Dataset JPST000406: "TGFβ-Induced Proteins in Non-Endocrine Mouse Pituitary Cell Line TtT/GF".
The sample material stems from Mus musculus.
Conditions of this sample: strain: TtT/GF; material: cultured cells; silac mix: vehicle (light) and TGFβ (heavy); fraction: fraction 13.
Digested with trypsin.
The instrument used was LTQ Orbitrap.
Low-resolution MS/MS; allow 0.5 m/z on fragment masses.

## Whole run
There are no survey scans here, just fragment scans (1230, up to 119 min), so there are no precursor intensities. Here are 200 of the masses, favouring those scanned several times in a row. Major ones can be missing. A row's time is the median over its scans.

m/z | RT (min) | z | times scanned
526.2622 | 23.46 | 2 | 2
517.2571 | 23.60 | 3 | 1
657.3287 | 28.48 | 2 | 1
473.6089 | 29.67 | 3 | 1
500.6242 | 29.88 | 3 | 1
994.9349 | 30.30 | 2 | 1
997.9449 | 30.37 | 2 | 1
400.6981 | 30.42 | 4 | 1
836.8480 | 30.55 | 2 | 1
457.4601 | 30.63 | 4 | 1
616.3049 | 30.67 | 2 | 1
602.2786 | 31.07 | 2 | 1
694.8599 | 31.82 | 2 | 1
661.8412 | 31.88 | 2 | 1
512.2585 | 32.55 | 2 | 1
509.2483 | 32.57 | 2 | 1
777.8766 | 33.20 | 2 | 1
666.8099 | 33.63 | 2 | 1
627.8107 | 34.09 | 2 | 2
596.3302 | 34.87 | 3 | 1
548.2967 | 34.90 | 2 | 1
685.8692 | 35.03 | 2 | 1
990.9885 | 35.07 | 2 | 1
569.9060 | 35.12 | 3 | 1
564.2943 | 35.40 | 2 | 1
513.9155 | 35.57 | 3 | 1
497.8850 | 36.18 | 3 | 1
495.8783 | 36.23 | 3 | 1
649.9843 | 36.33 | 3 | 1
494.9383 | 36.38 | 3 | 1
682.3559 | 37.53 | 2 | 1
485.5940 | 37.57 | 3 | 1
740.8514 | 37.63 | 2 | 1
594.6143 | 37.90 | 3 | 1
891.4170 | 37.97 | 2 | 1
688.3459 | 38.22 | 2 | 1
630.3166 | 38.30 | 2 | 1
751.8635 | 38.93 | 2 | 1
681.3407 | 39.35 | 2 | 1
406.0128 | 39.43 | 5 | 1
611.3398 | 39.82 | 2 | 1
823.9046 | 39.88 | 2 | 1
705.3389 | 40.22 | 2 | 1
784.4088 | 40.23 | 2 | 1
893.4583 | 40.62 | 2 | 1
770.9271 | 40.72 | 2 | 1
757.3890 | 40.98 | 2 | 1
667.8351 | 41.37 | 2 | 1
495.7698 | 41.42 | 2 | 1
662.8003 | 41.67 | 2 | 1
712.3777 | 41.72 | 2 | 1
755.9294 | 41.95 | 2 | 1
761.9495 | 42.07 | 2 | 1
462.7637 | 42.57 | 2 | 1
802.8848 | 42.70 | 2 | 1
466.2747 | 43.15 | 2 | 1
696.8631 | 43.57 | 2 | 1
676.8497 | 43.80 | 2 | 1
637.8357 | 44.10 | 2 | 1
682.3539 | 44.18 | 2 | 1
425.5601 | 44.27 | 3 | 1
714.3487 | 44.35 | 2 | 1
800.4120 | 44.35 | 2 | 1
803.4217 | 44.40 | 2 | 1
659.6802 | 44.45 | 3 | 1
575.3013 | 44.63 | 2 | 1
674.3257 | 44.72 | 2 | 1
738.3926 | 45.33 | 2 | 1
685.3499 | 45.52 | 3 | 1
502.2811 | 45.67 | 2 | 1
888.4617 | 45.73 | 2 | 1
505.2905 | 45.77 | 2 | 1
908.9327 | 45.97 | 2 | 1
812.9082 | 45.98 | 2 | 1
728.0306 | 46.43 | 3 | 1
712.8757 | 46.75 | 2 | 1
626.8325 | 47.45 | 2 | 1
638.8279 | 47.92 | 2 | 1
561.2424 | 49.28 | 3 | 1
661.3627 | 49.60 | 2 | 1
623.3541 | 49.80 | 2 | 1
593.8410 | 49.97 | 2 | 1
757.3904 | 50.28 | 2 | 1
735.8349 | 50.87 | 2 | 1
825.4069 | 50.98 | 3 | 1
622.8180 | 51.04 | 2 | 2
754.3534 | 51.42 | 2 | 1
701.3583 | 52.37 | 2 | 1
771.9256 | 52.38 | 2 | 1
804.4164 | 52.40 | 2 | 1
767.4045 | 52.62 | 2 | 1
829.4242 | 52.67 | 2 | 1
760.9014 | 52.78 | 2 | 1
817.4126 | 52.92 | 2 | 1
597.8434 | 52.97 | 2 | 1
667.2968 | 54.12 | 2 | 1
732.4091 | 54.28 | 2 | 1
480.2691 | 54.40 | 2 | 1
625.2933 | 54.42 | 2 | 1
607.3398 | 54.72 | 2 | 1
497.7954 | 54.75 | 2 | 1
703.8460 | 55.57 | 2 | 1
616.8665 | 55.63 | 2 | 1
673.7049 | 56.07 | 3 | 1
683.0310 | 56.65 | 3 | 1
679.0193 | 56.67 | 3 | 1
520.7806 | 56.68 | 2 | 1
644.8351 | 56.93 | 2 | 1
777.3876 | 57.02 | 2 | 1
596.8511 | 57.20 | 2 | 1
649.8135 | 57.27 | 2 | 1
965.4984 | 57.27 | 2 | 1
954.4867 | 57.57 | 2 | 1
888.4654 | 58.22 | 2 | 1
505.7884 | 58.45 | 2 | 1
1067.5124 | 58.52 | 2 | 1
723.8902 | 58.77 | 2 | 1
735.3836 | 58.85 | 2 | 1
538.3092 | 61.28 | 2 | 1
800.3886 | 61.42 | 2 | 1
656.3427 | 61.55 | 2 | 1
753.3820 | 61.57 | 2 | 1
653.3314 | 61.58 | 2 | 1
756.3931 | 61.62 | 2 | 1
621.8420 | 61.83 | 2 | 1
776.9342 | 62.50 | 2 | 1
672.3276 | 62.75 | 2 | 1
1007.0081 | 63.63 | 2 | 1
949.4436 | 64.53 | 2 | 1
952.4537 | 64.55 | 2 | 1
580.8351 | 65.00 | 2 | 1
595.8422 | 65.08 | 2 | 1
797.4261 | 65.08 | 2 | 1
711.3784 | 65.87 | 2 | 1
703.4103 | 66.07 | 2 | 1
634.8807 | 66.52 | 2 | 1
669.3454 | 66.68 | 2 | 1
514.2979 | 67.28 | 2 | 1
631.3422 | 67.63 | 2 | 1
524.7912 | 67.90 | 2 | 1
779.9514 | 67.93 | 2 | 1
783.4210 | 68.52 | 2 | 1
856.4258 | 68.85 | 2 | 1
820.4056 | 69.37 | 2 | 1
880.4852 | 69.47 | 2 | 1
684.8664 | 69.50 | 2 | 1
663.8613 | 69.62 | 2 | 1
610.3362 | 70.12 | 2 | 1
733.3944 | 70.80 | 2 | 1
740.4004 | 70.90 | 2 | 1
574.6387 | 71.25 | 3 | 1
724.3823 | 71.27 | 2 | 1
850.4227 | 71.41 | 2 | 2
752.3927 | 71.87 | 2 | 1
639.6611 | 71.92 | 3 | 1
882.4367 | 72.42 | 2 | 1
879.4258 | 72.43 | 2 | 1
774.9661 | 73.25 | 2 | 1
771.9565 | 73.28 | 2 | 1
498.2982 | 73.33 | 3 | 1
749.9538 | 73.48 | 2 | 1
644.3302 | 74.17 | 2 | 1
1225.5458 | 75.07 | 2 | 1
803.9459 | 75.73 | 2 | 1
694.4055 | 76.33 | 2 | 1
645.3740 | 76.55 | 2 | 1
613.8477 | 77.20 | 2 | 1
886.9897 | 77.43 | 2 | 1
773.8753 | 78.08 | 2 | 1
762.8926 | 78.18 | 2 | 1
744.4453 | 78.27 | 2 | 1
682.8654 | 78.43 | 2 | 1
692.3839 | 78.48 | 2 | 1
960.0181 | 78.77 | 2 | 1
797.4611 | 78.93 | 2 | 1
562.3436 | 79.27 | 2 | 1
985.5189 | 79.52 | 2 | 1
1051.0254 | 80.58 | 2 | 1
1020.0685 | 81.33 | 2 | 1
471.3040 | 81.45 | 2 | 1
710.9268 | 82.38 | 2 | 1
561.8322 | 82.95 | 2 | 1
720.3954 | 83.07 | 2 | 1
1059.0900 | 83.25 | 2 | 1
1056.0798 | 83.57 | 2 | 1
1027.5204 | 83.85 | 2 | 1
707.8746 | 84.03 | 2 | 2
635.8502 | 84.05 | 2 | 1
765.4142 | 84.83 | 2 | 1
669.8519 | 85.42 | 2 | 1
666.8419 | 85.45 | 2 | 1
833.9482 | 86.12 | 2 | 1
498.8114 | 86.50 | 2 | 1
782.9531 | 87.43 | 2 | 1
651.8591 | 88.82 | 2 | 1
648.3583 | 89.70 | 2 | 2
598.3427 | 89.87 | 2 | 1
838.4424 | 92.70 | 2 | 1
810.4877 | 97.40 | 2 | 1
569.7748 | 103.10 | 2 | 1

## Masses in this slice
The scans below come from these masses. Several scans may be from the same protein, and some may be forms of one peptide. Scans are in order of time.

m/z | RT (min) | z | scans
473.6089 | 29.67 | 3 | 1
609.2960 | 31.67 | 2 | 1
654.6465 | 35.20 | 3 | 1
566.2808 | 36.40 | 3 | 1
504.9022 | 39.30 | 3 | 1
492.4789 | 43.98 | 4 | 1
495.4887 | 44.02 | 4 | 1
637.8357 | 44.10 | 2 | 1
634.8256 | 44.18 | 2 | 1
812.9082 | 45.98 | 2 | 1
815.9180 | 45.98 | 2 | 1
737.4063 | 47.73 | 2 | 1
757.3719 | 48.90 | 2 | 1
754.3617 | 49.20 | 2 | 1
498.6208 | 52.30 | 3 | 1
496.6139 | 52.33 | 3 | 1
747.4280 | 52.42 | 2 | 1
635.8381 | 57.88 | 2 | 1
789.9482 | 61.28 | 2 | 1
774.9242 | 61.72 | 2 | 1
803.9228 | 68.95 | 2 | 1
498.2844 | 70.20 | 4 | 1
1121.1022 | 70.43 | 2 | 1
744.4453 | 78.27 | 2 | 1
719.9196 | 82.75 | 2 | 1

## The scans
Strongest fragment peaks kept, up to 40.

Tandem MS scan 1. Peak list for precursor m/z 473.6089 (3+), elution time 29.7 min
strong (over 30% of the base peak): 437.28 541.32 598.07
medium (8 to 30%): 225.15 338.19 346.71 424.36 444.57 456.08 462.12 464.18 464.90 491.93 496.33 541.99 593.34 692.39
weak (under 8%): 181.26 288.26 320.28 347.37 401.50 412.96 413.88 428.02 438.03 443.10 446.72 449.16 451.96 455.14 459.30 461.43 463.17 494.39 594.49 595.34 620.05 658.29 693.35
Best candidate: SHLVGVK[Label:13C(6)]PVEADR[Label:13C(6)] (confident, 99%)
Explained peaks: {"y1": 181.26, "b2": 225.15, "b3-H2O": 320.28, "b3": 338.19, "y6++": 346.71, "b8++": 412.96, "b4": 437.28, "b9++": 462.12, "y9++": 491.93, "b5": 494.39, "y4": 496.33, "y10++": 541.32, "b6": 593.34, "b6 isotope": 594.49, "y11++": 598.07, "b12++": 620.05, "y6": 692.39, "y6 isotope": 693.35}

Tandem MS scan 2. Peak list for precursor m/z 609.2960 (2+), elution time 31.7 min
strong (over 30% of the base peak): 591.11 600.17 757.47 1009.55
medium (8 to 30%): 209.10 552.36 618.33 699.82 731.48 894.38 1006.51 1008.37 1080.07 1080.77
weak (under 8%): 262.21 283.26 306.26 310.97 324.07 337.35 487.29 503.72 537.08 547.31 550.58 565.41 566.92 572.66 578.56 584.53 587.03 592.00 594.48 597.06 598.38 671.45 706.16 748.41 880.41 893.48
Best candidate: HADYIASYGSK[Label:13C(6)] (confident, 99%)
Explained peaks: {"b2": 209.10, "b3-H2O": 306.26, "b3": 324.07, "b4": 487.29, "y5": 547.31, "y6": 618.33, "b6": 671.45, "y7": 731.48, "a8": 893.48, "y8": 894.38, "y9": 1009.55, "y10": 1080.77}

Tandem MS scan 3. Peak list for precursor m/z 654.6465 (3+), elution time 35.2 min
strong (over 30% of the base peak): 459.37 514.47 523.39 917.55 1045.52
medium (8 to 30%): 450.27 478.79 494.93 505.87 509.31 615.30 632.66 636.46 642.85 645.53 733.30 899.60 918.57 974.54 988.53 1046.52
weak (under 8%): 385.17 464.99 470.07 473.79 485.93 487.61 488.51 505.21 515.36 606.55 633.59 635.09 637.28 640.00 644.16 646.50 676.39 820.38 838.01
Best candidate: THVAGGSNSYAPSGSTAELR (fairly confident, 90%)
Explained peaks: {"y9++": 459.37, "b10-H2O++": 478.79, "y10-H2O++": 485.93, "y10++": 494.93, "b6-H2O": 505.21, "b11-H2O++": 514.47, "b6 or b11++": 523.39, "b13++": 615.30, "b14++": 644.16, "y6": 676.39, "y7": 733.30, "y8": 820.38, "b18++": 838.01, "y9-H2O": 899.60, "y9": 917.55, "y9 isotope": 918.57, "b10": 974.54, "y10": 988.53, "b11": 1045.52, "b11 isotope": 1046.52}

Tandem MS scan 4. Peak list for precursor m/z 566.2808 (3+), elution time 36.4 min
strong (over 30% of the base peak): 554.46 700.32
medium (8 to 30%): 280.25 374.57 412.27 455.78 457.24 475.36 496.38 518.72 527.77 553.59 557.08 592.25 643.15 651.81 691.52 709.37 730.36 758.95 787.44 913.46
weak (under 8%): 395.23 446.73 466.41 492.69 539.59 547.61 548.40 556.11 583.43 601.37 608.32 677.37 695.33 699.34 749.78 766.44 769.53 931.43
Best candidate: HALQSASAGSGSFTDVR[Label:13C(6)] (confident, 99%)
Explained peaks: {"y2": 280.25, "y3": 395.23, "b9++": 412.27, "b10-H2O++": 446.73, "b10++": 455.78, "y9-H2O++": 457.24, "y9++": 466.41, "b11-H2O++": 475.36, "y4": 496.38, "b12++": 527.77, "b13-H2O++": 592.25, "b13++": 601.37, "b6": 608.32, "b14++": 651.81, "b7-H2O": 677.37, "b7": 695.33, "b15-H2O++": 700.32, "b15++": 709.37, "y6": 730.36, "b16++": 758.95, "b8": 766.44, "y7": 787.44, "y9-H2O": 913.46, "y9": 931.43}

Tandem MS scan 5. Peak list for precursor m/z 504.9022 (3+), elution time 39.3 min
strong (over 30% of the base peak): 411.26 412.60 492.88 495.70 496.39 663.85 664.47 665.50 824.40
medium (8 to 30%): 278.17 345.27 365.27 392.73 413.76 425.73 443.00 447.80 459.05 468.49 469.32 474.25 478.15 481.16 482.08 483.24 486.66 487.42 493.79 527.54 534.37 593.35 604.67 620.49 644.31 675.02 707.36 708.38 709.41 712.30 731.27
Best candidate: GESWHDNYIHVR (confident, 99%)
Explained peaks: {"y3": 411.26, "y7++": 459.05, "y8++": 527.54, "y9++ or b10++": 620.49, "y10++": 663.85, "b6": 712.30}

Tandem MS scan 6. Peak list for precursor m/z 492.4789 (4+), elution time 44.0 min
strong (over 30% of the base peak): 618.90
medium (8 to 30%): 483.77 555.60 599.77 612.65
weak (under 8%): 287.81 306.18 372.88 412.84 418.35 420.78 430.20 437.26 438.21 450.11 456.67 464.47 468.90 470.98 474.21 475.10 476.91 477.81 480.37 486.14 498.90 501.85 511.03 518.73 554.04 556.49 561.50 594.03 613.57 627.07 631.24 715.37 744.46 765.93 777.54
Best candidate: IGDQWDKQHDLGHMMR (confident, 99%)
Explained peaks: {"y4++": 287.81, "y6++": 372.88, "y3": 437.26, "y3 isotope": 438.21, "y13-H2O+++ or y13-NH3+++": 555.60, "y14+++": 599.77, "b10++": 612.65, "y15+++": 618.90, "y10++": 627.07}

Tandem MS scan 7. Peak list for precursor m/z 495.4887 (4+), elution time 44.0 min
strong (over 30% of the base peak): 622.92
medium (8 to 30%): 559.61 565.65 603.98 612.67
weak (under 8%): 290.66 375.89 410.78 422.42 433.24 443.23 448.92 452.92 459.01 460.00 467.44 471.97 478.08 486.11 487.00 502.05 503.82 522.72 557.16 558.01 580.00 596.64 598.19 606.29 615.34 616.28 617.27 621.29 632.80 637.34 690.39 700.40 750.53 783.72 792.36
Best candidate: IGDQWDK[Label:13C(6)]QHDLGHMMR[Label:13C(6)] (confident, 99%)
Explained peaks: {"y4++": 290.66, "y6++": 375.89, "y3": 443.23, "y13-H2O+++ or y13-NH3+++": 559.61, "y9++ or y13+++": 565.65, "y14+++": 603.98, "b10++": 615.34, "y15+++": 622.92}

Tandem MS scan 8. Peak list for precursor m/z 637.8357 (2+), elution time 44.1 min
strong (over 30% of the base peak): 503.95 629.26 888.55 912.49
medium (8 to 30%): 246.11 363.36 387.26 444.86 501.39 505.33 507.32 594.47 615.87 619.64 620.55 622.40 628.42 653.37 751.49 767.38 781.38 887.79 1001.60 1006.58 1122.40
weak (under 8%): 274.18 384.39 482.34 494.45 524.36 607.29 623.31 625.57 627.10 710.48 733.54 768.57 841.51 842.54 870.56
Best candidate: C[Carbamidomethyl]LIHEGAMPIK[Label:13C(6)] (confident, 99%)
Explained peaks: {"a2": 246.11, "b2": 274.18, "y3": 363.36, "b3": 387.26, "y8++": 444.86, "y4": 494.45, "y9++": 501.39, "b9++": 505.33, "b4-NH3": 507.32, "b4": 524.36, "y6": 622.40, "y6 isotope": 623.31, "precursor-H2O++": 629.26, "b5": 653.37, "b6": 710.48, "y7-H2O": 733.54, "y7": 751.49, "b7": 781.38, "y8-H2O": 870.56, "y8": 888.55, "b8": 912.49, "y9": 1001.60}

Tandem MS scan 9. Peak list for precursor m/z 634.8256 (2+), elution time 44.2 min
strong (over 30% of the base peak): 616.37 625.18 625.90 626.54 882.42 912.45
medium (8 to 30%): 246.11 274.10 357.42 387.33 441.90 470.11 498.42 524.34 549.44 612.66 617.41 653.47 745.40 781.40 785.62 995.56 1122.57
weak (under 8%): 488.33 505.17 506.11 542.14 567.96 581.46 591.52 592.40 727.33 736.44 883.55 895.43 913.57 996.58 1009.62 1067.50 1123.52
Compared with scan 8, this peptide measures about 6.02 Da lighter. Recurring here: that scan's b2, b3, b4, b5, b7 and b8. Moved by the same mass: scan 8's y3 to 357.42, y4 to 488.33, y6 to 616.37, y7 to 745.40, y8 to 882.42.
Best candidate: C[Carbamidomethyl]LIHEGAMPIK (confident, 99%)
Explained peaks: {"a2": 246.11, "b2": 274.10, "y3": 357.42, "b3": 387.33, "y8++": 441.90, "y4": 488.33, "y9++": 498.42, "b4": 524.34, "y6": 616.37, "y6 isotope": 617.41, "precursor-H2O++": 625.90, "b5": 653.47, "y7-H2O": 727.33, "y7": 745.40, "b7": 781.40, "y8": 882.42, "y8 isotope": 883.55, "b8-NH3": 895.43, "b8": 912.45, "b8 isotope": 913.57, "y9": 995.56, "y9 isotope": 996.58, "b9": 1009.62, "b10": 1122.57, "b10 isotope": 1123.52}

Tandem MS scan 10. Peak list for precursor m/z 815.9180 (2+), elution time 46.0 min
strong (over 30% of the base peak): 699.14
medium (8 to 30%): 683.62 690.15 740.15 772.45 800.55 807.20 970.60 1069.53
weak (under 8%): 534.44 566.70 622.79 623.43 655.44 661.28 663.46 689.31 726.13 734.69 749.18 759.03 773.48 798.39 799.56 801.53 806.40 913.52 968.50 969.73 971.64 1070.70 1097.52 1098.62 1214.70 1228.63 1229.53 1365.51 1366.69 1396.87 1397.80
Best candidate: YAPTEVGLHEMHIK[Label:13C(6)] (confident, 99%)
Explained peaks: {"b6": 661.28, "y5": 663.46, "b12++": 683.62, "y12-H2O++": 690.15, "y12++": 699.14, "y13++": 734.69, "b13++": 740.15, "y6": 800.55, "y6 isotope": 801.53, "precursor-H2O++": 807.20, "y7": 913.52, "b9": 968.50, "y8": 970.60, "y8 isotope": 971.64, "y9": 1069.53, "y9 isotope": 1070.70, "b10": 1097.52, "b10 isotope": 1098.62, "b11": 1228.63, "b11 isotope": 1229.53, "b12": 1365.51, "b12 isotope": 1366.69, "y12": 1396.87, "y12 isotope": 1397.80}

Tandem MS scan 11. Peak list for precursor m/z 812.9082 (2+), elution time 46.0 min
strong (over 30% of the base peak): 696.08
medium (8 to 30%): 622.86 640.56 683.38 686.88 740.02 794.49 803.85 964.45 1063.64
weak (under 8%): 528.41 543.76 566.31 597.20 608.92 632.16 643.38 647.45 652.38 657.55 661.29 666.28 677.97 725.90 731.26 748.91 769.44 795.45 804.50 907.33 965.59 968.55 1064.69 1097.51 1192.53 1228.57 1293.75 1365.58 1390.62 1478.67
Against scan 10, the neutral mass is about 6.02 Da lighter. Recurring here: that scan's b6, b9, b10, b11, b12, b12++ and b13++. Shifted by that mass: that scan's y5 to 657.55, y6 to 794.49, y7 to 907.33, y8 to 964.45, y9 to 1063.64.
Best candidate: YAPTEVGLHEMHIK (confident, 99%)
Explained peaks: {"y4": 528.41, "b6-H2O": 643.38, "y11++": 647.45, "y5": 657.55, "b6": 661.29, "b12++": 683.38, "y12-H2O++": 686.88, "y12++": 696.08, "b13++": 740.02, "y6": 794.49, "y6 isotope": 795.45, "precursor-H2O++": 803.85, "y7": 907.33, "y8": 964.45, "y8 isotope": 965.59, "b9": 968.55, "y9": 1063.64, "y9 isotope": 1064.69, "b10": 1097.51, "y10": 1192.53, "b11": 1228.57, "y11": 1293.75, "b12": 1365.58, "y12": 1390.62, "b13": 1478.67}

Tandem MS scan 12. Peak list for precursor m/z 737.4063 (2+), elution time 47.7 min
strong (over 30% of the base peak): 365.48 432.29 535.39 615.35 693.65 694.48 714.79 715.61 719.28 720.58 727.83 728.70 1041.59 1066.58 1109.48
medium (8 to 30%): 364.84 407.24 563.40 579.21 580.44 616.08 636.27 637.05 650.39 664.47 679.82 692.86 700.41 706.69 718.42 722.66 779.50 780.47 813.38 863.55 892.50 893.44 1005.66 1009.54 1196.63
Best candidate: no peptide assigned

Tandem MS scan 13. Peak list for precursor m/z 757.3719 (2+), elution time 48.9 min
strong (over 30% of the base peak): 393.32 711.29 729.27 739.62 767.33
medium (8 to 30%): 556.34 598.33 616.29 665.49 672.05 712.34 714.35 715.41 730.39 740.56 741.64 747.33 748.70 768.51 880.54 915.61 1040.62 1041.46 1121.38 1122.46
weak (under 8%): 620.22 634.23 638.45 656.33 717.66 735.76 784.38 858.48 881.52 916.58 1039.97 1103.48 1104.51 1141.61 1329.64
Best candidate: AISTTC[Carbamidomethyl]IPNYPDR[Label:13C(6)] (confident, 99%)
Explained peaks: {"y3": 393.32, "y4": 556.34, "b6-H2O": 616.29, "b6": 634.23, "y11-H2O++": 656.33, "y11++": 665.49, "b7-H2O": 729.27, "b7-H2O isotope": 730.39, "b7": 747.33, "precursor-H2O++": 748.70, "y6": 767.33, "y6 isotope": 768.51, "y7": 880.54, "y7 isotope": 881.52, "y8": 1040.62, "y8 isotope": 1041.46, "b10-H2O": 1103.48, "b10-NH3": 1104.51, "b10": 1121.38, "b10 isotope": 1122.46, "y9": 1141.61, "y11": 1329.64}

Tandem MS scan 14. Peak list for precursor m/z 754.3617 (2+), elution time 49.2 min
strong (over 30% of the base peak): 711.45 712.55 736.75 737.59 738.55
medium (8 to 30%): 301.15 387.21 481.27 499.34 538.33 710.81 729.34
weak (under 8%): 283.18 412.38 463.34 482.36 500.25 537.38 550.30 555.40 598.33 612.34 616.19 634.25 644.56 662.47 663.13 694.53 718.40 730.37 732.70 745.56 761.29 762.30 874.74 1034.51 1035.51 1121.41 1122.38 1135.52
Compared with scan 13, the neutral mass is about 6.02 Da lighter. Recurring here: that scan's b6 and b10. Moved by the same mass: that scan's y3 to 387.21, y4 to 550.30, y6 to 761.29, y8 to 1034.51, y9 to 1135.52.
Best candidate: AISTTC[Carbamidomethyl]IPNYPDR (fairly confident, 90%)
Explained peaks: {"y3": 387.21, "y4": 550.30, "b6-H2O": 616.19, "b6": 634.25, "y11++": 662.47, "b7-H2O": 729.34, "b7-H2O isotope": 730.37, "precursor-H2O++": 745.56, "y6": 761.29, "y8": 1034.51, "y8 isotope": 1035.51, "b10": 1121.41, "y9": 1135.52}

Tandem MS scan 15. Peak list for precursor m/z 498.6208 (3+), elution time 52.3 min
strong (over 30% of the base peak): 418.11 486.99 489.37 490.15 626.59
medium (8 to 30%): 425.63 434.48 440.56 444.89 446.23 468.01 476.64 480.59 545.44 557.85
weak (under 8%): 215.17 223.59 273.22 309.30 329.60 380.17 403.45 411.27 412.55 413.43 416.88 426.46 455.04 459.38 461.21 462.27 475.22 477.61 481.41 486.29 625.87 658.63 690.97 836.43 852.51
Best candidate: LEHLITELVHQR[Label:13C(6)] (confident, 99%)
Explained peaks: {"a2": 215.17, "y4++": 273.22, "y2": 309.30, "b3": 380.17, "y10+++": 418.11, "y7++": 444.89, "y3": 446.23, "y4": 545.44, "y9++": 557.85, "y10++": 626.59, "y5": 658.63, "y11++": 690.97, "b7": 836.43}

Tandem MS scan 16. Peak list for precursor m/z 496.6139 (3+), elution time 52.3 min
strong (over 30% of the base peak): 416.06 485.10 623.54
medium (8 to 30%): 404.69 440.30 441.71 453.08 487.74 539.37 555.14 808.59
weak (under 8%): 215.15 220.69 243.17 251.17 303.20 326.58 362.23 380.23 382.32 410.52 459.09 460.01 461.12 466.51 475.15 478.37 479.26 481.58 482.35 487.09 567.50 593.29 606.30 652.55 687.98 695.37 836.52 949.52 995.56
Relative to scan 15, this peptide measures about 6.02 Da lighter. The peaks in common include that scan's b3 and b7. Shifted by that mass, divided by the ion's charge: scan 15's y2 to 303.20, y3 to 440.30, y4 to 539.37, y5 to 652.55, y7++ to 441.71.
Best candidate: LEHLITELVHQR (confident, 99%)
Explained peaks: {"a2": 215.15, "y3++": 220.69, "b2": 243.17, "y2": 303.20, "b3-H2O": 362.23, "b3": 380.23, "y6-H2O++": 382.32, "y10+++": 416.06, "y3": 440.30, "y7++": 441.71, "y11-H2O+++": 453.08, "y4": 539.37, "y9++": 555.14, "b10++": 593.29, "b5": 606.30, "y10++": 623.54, "y5": 652.55, "y11++": 687.98, "b7": 836.52, "b8": 949.52, "y8": 995.56}

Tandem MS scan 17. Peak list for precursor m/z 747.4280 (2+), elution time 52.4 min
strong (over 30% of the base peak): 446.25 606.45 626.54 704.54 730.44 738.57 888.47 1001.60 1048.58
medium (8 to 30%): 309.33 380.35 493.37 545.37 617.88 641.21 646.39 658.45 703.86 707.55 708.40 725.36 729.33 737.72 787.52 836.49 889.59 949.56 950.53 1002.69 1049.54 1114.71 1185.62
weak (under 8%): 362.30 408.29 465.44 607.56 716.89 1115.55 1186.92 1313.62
The same neutral mass as scan 15, at another charge and at about the same time. Recurring here: that scan's b3, b7, y2, y3, y4, y5 and y10++.
Best candidate: LEHLITELVHQR[Label:13C(6)] (confident, 99%)
Explained peaks: {"y2": 309.33, "b3-H2O": 362.30, "b3": 380.35, "y3": 446.25, "a4": 465.44, "b4": 493.37, "y4": 545.37, "b5": 606.45, "b5 isotope": 607.56, "y10++": 626.54, "y5": 658.45, "b6": 707.55, "b6 isotope": 708.40, "precursor-H2O++": 738.57, "y6": 787.52, "b7": 836.49, "y7": 888.47, "y7 isotope": 889.59, "b8": 949.56, "b8 isotope": 950.53, "y8": 1001.60, "y8 isotope": 1002.69, "b9": 1048.58, "b9 isotope": 1049.54, "y9": 1114.71, "y9 isotope": 1115.55, "b10": 1185.62, "b11": 1313.62}

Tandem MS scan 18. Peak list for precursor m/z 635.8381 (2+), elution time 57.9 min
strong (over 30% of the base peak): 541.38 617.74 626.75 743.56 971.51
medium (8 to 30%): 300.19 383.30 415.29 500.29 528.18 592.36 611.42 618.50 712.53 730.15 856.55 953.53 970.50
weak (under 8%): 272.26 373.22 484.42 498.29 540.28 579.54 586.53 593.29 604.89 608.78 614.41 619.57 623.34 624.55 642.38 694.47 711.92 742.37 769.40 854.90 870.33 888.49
Best candidate: LWDLTTGTTTR[Label:13C(6)] (confident, 99%)
Explained peaks: {"a2": 272.26, "b2": 300.19, "y3": 383.30, "b3": 415.29, "y4": 484.42, "a4": 500.29, "b4": 528.18, "y5": 541.38, "y10++": 579.54, "b5-H2O": 611.42, "precursor-H2O++": 626.75, "y6": 642.38, "b6-H2O": 712.53, "y7": 743.56, "b7-H2O": 769.40, "y8": 856.55, "b8": 888.49, "y9-H2O": 953.53, "y9": 971.51}

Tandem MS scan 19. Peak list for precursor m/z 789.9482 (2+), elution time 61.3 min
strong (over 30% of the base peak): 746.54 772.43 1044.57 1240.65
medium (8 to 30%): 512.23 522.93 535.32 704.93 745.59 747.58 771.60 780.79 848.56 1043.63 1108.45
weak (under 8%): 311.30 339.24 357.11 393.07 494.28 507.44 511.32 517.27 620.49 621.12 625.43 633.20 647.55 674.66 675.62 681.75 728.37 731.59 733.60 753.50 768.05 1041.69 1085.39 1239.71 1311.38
Best candidate: LGPAPVPVGPLSPESR[Label:13C(6)] (fairly confident, 90%)
Explained peaks: {"a4": 311.30, "b4": 339.24, "y4": 494.28, "a6": 507.44, "b6-H2O": 517.27, "y10++": 522.93, "b6": 535.32, "y12++": 621.12, "y14++": 704.93, "b8": 731.59, "y15++": 733.60, "precursor-H2O++": 780.79, "y8": 848.56, "y10": 1044.57, "y12": 1240.65}

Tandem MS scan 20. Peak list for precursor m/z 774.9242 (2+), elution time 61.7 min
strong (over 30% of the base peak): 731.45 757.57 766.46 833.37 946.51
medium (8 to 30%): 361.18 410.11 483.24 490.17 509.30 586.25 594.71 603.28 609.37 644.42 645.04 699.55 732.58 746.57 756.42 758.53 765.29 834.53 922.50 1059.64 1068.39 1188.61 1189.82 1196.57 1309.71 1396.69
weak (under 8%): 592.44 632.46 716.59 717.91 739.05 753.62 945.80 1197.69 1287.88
Best candidate: NFVELISHQQLSK[Label:13C(6)] (confident, 99%)
Explained peaks: {"b3": 361.18, "b4": 490.17, "b5-NH3": 586.25, "y5-NH3": 592.44, "b5": 603.28, "y5": 609.37, "y11++": 644.42, "y12++": 717.91, "y6": 746.57, "y7": 833.37, "y7 isotope": 834.53, "b8-H2O": 922.50, "y8": 946.51, "y9": 1059.64, "b9": 1068.39, "y10": 1188.61, "b10": 1196.57, "b10 isotope": 1197.69, "y11": 1287.88, "b11": 1309.71, "b12": 1396.69}

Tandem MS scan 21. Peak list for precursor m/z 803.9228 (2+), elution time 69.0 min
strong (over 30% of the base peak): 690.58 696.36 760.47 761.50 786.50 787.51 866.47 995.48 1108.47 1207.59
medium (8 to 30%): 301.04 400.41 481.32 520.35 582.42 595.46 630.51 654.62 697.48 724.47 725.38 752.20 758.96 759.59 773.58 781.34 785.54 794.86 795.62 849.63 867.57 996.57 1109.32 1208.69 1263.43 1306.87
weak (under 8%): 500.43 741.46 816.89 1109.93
Best candidate: NWVVLEGLNTHYR[Label:13C(6)] (confident, 99%)
Explained peaks: {"b2": 301.04, "b3": 400.41, "y3 or b4-H2O": 481.32, "y4": 582.42, "b5-NH3 or y10-H2O++": 595.46, "y5": 696.36, "y5 isotope": 697.48, "b6-NH3": 724.47, "b6-NH3 isotope": 725.38, "b6": 741.46, "b7-NH3": 781.34, "precursor-H2O++": 794.86, "y7": 866.47, "y7 isotope": 867.57, "y8": 995.48, "y8 isotope": 996.57, "y9": 1108.47, "y9 isotope": 1109.32, "y10": 1207.59, "y10 isotope": 1208.69, "b11": 1263.43, "y11": 1306.87}

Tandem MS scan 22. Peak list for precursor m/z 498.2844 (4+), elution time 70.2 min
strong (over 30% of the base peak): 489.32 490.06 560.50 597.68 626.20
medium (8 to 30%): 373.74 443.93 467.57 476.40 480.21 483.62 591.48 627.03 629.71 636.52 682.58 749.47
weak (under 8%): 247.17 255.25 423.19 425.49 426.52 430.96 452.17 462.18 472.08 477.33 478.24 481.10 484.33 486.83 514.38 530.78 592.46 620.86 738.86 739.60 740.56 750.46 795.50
Best candidate: LSSLIILMPHHVEPLER[Label:13C(6)] (leaning, 75%)
Explained peaks: {"y3": 423.19, "b5": 514.38, "y9++": 560.50, "y15+++": 597.68, "y10++": 626.20, "y11++": 682.58, "y12++": 738.86, "b7": 740.56, "y13++": 795.50}

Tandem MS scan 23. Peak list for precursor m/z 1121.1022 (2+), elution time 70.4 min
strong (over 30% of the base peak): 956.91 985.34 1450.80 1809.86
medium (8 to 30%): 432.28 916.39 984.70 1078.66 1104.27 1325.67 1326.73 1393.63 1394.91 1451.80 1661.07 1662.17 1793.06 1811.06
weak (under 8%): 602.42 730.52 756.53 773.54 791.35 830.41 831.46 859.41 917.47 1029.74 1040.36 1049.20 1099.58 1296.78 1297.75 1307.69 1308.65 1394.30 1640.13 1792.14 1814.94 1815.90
Best candidate: GSQGPPGPIGPPGLIGEQGIPGPR[Label:13C(6)] (confident, 99%)
Explained peaks: {"y4": 432.28, "y6": 602.42, "y7": 730.52, "b9": 791.35, "b10-H2O": 830.41, "y8": 859.41, "y9": 916.39, "y20++": 956.91, "y21++": 985.34, "y10": 1029.74, "y22++": 1049.20, "b13": 1099.58, "y13": 1296.78, "b15-H2O": 1307.69, "b15": 1325.67, "b15 isotope": 1326.73, "y14": 1393.63, "y15": 1450.80, "y15 isotope": 1451.80, "y17": 1661.07, "y17 isotope": 1662.17, "b20-NH3": 1793.06, "b20": 1809.86, "b20 isotope": 1811.06, "y19": 1814.94, "y19 isotope": 1815.90}

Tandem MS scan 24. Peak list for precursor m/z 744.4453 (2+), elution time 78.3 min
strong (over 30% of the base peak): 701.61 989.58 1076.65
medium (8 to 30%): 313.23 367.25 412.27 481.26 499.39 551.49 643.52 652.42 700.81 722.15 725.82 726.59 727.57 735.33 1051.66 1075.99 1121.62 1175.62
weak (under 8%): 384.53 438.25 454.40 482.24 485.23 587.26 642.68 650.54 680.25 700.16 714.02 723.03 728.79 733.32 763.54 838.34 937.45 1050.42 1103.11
Best candidate: LAQVSPELVLASVR[Label:13C(6)] (confident, 99%)
Explained peaks: {"b3": 313.23, "y3": 367.25, "b4": 412.27, "y4": 438.25, "b5-H2O": 481.26, "b5": 499.39, "y5": 551.49, "y12-H2O++": 643.52, "y6": 650.54, "y12++": 652.42, "precursor-H2O++": 735.33, "y7": 763.54, "b8": 838.34, "b9": 937.45, "y9": 989.58, "y10": 1076.65, "b11": 1121.62, "y11": 1175.62}

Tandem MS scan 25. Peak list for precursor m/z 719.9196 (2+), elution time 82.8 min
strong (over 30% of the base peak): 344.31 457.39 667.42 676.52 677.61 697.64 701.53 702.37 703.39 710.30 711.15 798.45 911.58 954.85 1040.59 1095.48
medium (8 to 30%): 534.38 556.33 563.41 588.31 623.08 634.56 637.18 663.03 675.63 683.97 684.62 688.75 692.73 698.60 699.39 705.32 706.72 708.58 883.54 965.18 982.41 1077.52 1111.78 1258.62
Best candidate: LTLAELNQVLYR[Label:13C(6)] (confident, 99%)
Explained peaks: {"y2": 344.31, "y3": 457.39, "y4": 556.33, "y5": 684.62, "precursor-H2O++": 711.15, "y6": 798.45, "b8": 883.54, "y7": 911.58, "b9": 982.41, "y8": 1040.59, "b10-H2O": 1077.52, "b10": 1095.48, "y9": 1111.78, "b11": 1258.62}

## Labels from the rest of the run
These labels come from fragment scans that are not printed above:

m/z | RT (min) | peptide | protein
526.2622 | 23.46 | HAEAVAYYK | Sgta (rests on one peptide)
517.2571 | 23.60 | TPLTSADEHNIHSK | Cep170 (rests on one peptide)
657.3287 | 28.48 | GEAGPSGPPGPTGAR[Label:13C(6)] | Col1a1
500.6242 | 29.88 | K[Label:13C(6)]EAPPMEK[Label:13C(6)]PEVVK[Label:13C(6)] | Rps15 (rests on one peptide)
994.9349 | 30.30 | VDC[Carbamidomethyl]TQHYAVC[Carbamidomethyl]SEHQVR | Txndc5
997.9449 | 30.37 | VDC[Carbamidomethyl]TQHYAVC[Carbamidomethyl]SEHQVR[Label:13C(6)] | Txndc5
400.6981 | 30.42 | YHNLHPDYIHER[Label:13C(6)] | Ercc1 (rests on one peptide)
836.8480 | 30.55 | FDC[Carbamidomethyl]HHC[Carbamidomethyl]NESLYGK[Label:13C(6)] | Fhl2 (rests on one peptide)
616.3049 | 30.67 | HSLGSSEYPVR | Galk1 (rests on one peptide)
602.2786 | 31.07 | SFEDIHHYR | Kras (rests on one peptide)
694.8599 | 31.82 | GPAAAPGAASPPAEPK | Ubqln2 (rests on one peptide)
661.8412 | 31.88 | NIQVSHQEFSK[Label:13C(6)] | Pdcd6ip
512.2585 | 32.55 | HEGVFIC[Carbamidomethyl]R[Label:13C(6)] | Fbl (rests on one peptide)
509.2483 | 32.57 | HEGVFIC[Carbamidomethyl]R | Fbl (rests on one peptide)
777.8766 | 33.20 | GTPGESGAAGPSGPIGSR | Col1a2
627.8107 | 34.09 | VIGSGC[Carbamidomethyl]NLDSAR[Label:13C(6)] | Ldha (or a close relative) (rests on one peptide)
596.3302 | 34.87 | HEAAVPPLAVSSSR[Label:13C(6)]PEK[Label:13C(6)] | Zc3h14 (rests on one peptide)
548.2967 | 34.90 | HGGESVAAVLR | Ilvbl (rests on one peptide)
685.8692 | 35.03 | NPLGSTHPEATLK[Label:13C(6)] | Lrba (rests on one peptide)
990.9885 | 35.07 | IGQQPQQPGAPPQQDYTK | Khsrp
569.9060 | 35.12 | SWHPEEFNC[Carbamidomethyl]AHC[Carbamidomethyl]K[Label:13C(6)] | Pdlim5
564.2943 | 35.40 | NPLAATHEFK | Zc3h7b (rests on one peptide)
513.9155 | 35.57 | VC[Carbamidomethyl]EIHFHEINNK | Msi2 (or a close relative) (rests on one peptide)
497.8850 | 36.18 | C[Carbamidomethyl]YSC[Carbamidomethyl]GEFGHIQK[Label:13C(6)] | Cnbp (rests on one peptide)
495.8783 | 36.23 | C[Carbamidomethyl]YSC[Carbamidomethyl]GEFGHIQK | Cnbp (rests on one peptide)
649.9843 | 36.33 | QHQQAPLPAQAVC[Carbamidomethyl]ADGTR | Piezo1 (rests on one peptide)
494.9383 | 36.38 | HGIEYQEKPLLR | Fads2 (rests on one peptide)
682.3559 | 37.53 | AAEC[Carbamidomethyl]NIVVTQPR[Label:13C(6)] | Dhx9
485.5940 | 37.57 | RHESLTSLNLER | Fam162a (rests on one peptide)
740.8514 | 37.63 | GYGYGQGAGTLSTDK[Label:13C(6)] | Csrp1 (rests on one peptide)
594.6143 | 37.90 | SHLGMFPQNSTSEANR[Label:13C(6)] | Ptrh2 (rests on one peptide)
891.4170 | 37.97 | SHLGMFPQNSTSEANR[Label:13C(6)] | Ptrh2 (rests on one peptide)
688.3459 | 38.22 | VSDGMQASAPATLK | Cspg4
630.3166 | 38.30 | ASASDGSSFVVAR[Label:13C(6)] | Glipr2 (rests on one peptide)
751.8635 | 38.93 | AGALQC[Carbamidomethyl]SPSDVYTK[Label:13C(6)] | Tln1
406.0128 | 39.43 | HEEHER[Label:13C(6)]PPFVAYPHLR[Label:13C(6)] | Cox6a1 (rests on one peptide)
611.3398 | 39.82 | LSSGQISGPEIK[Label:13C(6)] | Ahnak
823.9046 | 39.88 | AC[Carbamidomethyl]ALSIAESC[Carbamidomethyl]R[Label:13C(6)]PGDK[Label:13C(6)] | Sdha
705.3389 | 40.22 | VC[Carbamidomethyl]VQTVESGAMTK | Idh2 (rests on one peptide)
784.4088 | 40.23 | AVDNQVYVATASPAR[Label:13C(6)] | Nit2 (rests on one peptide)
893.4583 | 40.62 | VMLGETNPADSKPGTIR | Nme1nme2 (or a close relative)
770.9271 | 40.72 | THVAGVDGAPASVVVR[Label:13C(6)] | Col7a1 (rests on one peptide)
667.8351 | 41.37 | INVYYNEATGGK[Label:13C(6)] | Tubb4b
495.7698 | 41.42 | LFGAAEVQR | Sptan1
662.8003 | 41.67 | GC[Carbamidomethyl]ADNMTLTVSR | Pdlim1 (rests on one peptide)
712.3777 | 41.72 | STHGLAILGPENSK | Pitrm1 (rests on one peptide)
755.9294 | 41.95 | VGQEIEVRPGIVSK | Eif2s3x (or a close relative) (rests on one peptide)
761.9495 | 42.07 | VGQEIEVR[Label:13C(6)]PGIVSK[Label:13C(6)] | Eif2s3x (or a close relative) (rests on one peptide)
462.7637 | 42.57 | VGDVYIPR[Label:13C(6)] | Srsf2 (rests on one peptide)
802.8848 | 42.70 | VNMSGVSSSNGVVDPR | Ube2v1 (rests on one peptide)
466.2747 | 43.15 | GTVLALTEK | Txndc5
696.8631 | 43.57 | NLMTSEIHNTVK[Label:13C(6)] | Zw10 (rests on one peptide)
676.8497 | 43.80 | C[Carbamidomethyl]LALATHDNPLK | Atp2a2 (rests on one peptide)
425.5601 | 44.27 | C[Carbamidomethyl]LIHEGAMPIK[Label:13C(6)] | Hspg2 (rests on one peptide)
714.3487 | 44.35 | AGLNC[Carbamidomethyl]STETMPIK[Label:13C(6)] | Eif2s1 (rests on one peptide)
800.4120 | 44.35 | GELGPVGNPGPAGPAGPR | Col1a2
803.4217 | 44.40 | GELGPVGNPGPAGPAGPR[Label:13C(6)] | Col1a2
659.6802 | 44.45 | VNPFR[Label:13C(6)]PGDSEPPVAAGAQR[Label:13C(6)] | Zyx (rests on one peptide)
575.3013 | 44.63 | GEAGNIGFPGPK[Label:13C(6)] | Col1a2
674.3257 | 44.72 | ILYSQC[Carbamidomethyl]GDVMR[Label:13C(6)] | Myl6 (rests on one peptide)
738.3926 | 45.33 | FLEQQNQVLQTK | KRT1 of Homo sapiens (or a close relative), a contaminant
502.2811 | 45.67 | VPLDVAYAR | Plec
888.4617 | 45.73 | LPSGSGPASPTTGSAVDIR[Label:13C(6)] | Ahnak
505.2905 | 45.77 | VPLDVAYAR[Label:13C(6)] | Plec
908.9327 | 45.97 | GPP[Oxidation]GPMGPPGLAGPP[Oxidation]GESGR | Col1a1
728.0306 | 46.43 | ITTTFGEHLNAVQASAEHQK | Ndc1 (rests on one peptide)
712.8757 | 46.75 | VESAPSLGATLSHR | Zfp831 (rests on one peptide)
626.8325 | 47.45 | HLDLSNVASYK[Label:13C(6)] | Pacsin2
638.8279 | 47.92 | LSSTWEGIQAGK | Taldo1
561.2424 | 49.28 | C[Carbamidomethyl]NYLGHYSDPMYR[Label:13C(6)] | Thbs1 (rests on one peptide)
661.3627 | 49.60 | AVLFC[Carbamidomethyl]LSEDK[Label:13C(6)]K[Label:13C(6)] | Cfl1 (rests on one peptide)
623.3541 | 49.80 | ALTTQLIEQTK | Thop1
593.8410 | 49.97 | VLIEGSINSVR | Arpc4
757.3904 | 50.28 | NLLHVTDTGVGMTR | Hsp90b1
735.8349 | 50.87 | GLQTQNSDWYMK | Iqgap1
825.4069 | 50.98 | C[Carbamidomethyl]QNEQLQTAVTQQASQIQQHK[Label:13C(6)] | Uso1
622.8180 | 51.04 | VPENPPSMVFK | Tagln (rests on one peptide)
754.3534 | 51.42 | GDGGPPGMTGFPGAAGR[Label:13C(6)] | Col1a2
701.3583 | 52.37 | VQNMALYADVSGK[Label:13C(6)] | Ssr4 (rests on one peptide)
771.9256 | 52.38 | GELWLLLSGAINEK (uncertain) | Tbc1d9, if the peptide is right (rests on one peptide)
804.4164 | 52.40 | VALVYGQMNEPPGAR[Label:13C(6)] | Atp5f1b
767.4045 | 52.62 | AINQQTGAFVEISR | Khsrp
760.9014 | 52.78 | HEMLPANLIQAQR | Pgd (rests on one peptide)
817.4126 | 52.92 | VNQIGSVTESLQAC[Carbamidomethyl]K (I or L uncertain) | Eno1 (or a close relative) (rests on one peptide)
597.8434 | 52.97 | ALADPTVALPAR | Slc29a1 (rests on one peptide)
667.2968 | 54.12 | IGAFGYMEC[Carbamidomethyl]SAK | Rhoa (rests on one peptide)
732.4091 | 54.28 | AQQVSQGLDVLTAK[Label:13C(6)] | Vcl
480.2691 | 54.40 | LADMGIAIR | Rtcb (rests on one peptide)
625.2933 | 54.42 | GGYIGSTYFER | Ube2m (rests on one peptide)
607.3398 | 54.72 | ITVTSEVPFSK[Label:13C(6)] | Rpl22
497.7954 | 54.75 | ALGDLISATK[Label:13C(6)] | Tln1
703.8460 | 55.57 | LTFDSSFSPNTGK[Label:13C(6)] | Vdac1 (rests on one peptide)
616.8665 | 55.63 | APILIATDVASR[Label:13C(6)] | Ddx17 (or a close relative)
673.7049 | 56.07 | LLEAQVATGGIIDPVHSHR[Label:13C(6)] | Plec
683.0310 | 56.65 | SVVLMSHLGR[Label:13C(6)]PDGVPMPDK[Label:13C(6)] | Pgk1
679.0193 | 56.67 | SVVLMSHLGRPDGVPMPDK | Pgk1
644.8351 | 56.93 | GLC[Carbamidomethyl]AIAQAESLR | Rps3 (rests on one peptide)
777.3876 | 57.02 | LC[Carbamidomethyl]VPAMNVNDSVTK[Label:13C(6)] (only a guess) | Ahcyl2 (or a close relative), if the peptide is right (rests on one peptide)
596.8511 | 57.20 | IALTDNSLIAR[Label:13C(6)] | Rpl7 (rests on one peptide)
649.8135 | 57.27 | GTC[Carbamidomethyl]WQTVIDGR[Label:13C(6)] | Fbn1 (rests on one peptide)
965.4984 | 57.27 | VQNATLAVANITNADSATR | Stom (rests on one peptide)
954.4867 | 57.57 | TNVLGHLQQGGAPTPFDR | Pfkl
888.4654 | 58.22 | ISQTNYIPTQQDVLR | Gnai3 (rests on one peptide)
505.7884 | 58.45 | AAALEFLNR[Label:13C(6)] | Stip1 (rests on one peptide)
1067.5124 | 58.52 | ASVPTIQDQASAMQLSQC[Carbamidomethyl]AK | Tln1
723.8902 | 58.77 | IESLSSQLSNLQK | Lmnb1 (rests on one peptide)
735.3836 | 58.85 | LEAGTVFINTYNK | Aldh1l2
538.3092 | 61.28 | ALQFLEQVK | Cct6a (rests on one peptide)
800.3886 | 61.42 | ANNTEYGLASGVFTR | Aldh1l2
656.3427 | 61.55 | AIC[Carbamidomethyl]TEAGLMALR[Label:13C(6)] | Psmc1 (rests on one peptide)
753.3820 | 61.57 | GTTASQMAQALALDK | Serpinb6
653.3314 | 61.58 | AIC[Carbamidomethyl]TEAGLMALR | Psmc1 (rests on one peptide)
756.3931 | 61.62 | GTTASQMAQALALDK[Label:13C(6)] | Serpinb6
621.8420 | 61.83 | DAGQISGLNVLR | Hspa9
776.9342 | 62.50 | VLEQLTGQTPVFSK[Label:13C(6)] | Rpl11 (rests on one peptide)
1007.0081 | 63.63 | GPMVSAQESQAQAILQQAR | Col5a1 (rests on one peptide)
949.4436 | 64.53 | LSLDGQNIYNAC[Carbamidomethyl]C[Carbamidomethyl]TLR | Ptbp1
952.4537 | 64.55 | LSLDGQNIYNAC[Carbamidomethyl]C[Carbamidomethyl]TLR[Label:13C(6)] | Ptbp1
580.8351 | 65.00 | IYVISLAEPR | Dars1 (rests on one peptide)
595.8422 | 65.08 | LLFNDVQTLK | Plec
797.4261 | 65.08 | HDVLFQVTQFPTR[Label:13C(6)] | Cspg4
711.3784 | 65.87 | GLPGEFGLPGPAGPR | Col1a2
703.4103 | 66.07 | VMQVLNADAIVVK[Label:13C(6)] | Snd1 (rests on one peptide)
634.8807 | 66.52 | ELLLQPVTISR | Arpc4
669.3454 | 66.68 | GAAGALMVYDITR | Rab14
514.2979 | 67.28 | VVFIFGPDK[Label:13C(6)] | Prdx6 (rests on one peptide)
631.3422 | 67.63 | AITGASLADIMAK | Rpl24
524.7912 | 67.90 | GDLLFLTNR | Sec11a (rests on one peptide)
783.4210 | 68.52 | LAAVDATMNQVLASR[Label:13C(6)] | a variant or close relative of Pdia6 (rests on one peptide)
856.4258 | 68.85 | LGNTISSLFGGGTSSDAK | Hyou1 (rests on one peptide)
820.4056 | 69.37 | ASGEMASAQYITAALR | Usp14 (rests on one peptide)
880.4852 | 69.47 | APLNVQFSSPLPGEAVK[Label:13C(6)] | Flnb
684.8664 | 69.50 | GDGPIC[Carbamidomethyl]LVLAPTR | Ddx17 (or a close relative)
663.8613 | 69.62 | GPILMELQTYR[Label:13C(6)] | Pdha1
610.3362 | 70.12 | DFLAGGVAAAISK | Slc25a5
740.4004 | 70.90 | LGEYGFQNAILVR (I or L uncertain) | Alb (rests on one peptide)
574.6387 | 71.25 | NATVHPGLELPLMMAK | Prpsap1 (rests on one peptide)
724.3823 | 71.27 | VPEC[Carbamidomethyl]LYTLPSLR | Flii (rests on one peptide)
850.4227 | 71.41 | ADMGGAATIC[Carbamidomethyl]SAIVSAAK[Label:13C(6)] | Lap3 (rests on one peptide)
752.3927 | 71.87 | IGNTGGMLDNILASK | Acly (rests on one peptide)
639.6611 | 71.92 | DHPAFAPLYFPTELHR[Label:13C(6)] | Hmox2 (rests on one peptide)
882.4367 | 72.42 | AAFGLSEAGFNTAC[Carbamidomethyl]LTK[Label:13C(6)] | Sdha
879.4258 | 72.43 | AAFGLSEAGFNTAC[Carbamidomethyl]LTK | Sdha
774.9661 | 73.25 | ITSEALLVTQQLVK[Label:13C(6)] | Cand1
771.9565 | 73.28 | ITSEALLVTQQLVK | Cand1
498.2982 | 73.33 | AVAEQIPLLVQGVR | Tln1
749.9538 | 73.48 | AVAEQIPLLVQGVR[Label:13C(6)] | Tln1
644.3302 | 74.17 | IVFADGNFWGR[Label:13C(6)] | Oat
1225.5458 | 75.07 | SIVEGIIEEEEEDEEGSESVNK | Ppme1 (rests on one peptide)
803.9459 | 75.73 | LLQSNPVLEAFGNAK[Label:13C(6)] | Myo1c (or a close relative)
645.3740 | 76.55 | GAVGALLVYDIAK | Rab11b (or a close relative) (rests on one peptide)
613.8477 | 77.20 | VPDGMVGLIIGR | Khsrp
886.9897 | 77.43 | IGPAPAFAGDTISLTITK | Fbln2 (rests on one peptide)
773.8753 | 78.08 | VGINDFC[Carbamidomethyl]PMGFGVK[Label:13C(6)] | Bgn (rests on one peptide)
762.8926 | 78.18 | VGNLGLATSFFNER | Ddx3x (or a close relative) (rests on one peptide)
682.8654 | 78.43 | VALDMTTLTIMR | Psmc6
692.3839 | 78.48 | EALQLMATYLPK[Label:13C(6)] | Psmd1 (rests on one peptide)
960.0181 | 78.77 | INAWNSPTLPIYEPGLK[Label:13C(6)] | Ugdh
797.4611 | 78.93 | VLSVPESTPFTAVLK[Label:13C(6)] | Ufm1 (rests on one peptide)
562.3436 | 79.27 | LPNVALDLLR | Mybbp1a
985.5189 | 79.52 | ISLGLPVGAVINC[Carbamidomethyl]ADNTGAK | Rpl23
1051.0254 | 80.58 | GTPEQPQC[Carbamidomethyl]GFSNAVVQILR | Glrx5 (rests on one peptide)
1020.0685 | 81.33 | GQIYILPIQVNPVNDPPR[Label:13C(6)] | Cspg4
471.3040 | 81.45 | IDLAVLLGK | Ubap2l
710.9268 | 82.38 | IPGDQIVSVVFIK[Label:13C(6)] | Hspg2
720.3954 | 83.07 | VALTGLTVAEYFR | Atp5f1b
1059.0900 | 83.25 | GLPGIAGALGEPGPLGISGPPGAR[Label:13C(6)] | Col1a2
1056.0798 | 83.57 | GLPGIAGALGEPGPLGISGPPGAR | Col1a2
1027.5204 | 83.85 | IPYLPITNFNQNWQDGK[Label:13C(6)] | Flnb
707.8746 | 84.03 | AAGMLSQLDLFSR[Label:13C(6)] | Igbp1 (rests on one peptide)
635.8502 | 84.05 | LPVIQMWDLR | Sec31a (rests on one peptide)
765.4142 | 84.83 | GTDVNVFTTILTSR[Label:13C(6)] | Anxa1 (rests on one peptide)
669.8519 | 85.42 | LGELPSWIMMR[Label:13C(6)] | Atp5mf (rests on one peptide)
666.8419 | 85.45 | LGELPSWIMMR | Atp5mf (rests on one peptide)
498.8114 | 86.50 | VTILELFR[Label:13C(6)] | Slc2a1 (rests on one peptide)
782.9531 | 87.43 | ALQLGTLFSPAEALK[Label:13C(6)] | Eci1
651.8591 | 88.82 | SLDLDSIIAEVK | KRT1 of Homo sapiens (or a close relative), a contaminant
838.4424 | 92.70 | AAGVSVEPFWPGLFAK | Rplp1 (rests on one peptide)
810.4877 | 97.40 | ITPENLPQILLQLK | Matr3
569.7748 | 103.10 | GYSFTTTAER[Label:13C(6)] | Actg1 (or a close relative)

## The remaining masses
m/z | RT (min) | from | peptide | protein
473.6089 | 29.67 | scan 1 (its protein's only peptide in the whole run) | SHLVGVK[Label:13C(6)]PVEADR[Label:13C(6)] | Sec16a (rests on one peptide)
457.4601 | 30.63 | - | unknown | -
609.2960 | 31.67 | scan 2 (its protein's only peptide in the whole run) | HADYIASYGSK[Label:13C(6)] | Rabggtb (rests on one peptide)
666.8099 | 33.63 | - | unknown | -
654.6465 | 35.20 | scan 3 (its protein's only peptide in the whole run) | THVAGGSNSYAPSGSTAELR | Syne2 (rests on one peptide)
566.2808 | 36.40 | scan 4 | HALQSASAGSGSFTDVR[Label:13C(6)] | Fn1
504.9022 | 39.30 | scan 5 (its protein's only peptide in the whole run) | GESWHDNYIHVR | Wdr90 (rests on one peptide)
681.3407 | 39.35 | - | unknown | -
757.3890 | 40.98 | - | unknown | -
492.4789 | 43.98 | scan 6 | IGDQWDKQHDLGHMMR | Fn1
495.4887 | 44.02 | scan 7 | IGDQWDK[Label:13C(6)]QHDLGHMMR[Label:13C(6)] | Fn1
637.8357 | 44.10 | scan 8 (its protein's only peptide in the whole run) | C[Carbamidomethyl]LIHEGAMPIK[Label:13C(6)] | Hspg2 (rests on one peptide)
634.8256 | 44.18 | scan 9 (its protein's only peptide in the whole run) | C[Carbamidomethyl]LIHEGAMPIK | Hspg2 (rests on one peptide)
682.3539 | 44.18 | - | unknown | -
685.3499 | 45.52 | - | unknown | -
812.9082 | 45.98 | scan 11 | YAPTEVGLHEMHIK | Flnb
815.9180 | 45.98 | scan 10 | YAPTEVGLHEMHIK[Label:13C(6)] | Flnb
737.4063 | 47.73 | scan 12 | unknown | -
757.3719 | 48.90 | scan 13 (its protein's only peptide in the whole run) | AISTTC[Carbamidomethyl]IPNYPDR[Label:13C(6)] | Pdcl3 (rests on one peptide)
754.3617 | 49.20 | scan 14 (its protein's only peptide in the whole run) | AISTTC[Carbamidomethyl]IPNYPDR | Pdcl3 (rests on one peptide)
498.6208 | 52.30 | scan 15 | LEHLITELVHQR[Label:13C(6)] | Dync1h1
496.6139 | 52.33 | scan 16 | LEHLITELVHQR | Dync1h1
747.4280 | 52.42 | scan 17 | LEHLITELVHQR[Label:13C(6)] | Dync1h1
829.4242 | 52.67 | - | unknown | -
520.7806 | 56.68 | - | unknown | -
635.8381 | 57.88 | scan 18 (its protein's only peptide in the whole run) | LWDLTTGTTTR[Label:13C(6)] | Rack1 (rests on one peptide)
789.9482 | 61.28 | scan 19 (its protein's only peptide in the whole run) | LGPAPVPVGPLSPESR[Label:13C(6)] | Adpgk (rests on one peptide)
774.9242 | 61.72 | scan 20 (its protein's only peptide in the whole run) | NFVELISHQQLSK[Label:13C(6)] | Tex10 (rests on one peptide)
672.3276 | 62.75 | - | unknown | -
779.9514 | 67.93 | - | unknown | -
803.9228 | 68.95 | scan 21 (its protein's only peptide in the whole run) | NWVVLEGLNTHYR[Label:13C(6)] | Mrpl24 (rests on one peptide)
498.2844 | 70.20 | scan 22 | LSSLIILMPHHVEPLER[Label:13C(6)] (uncertain) | Serpinh1, if the peptide is right
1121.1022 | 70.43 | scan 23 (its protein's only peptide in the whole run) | GSQGPPGPIGPPGLIGEQGIPGPR[Label:13C(6)] | Col6a3 (rests on one peptide)
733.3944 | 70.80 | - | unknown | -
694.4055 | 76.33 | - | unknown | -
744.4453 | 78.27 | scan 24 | LAQVSPELVLASVR[Label:13C(6)] | Xpot
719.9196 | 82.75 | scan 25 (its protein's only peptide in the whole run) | LTLAELNQVLYR[Label:13C(6)] | Agl (rests on one peptide)
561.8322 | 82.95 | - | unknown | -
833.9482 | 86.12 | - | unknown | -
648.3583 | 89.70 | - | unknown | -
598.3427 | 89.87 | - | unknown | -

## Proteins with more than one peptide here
- Scans 4, 6 and 7: 2 peptides of Fibronectin (Fn1, P11276). These scans cover residues 274-290 and 480-495 of its 2477 residues.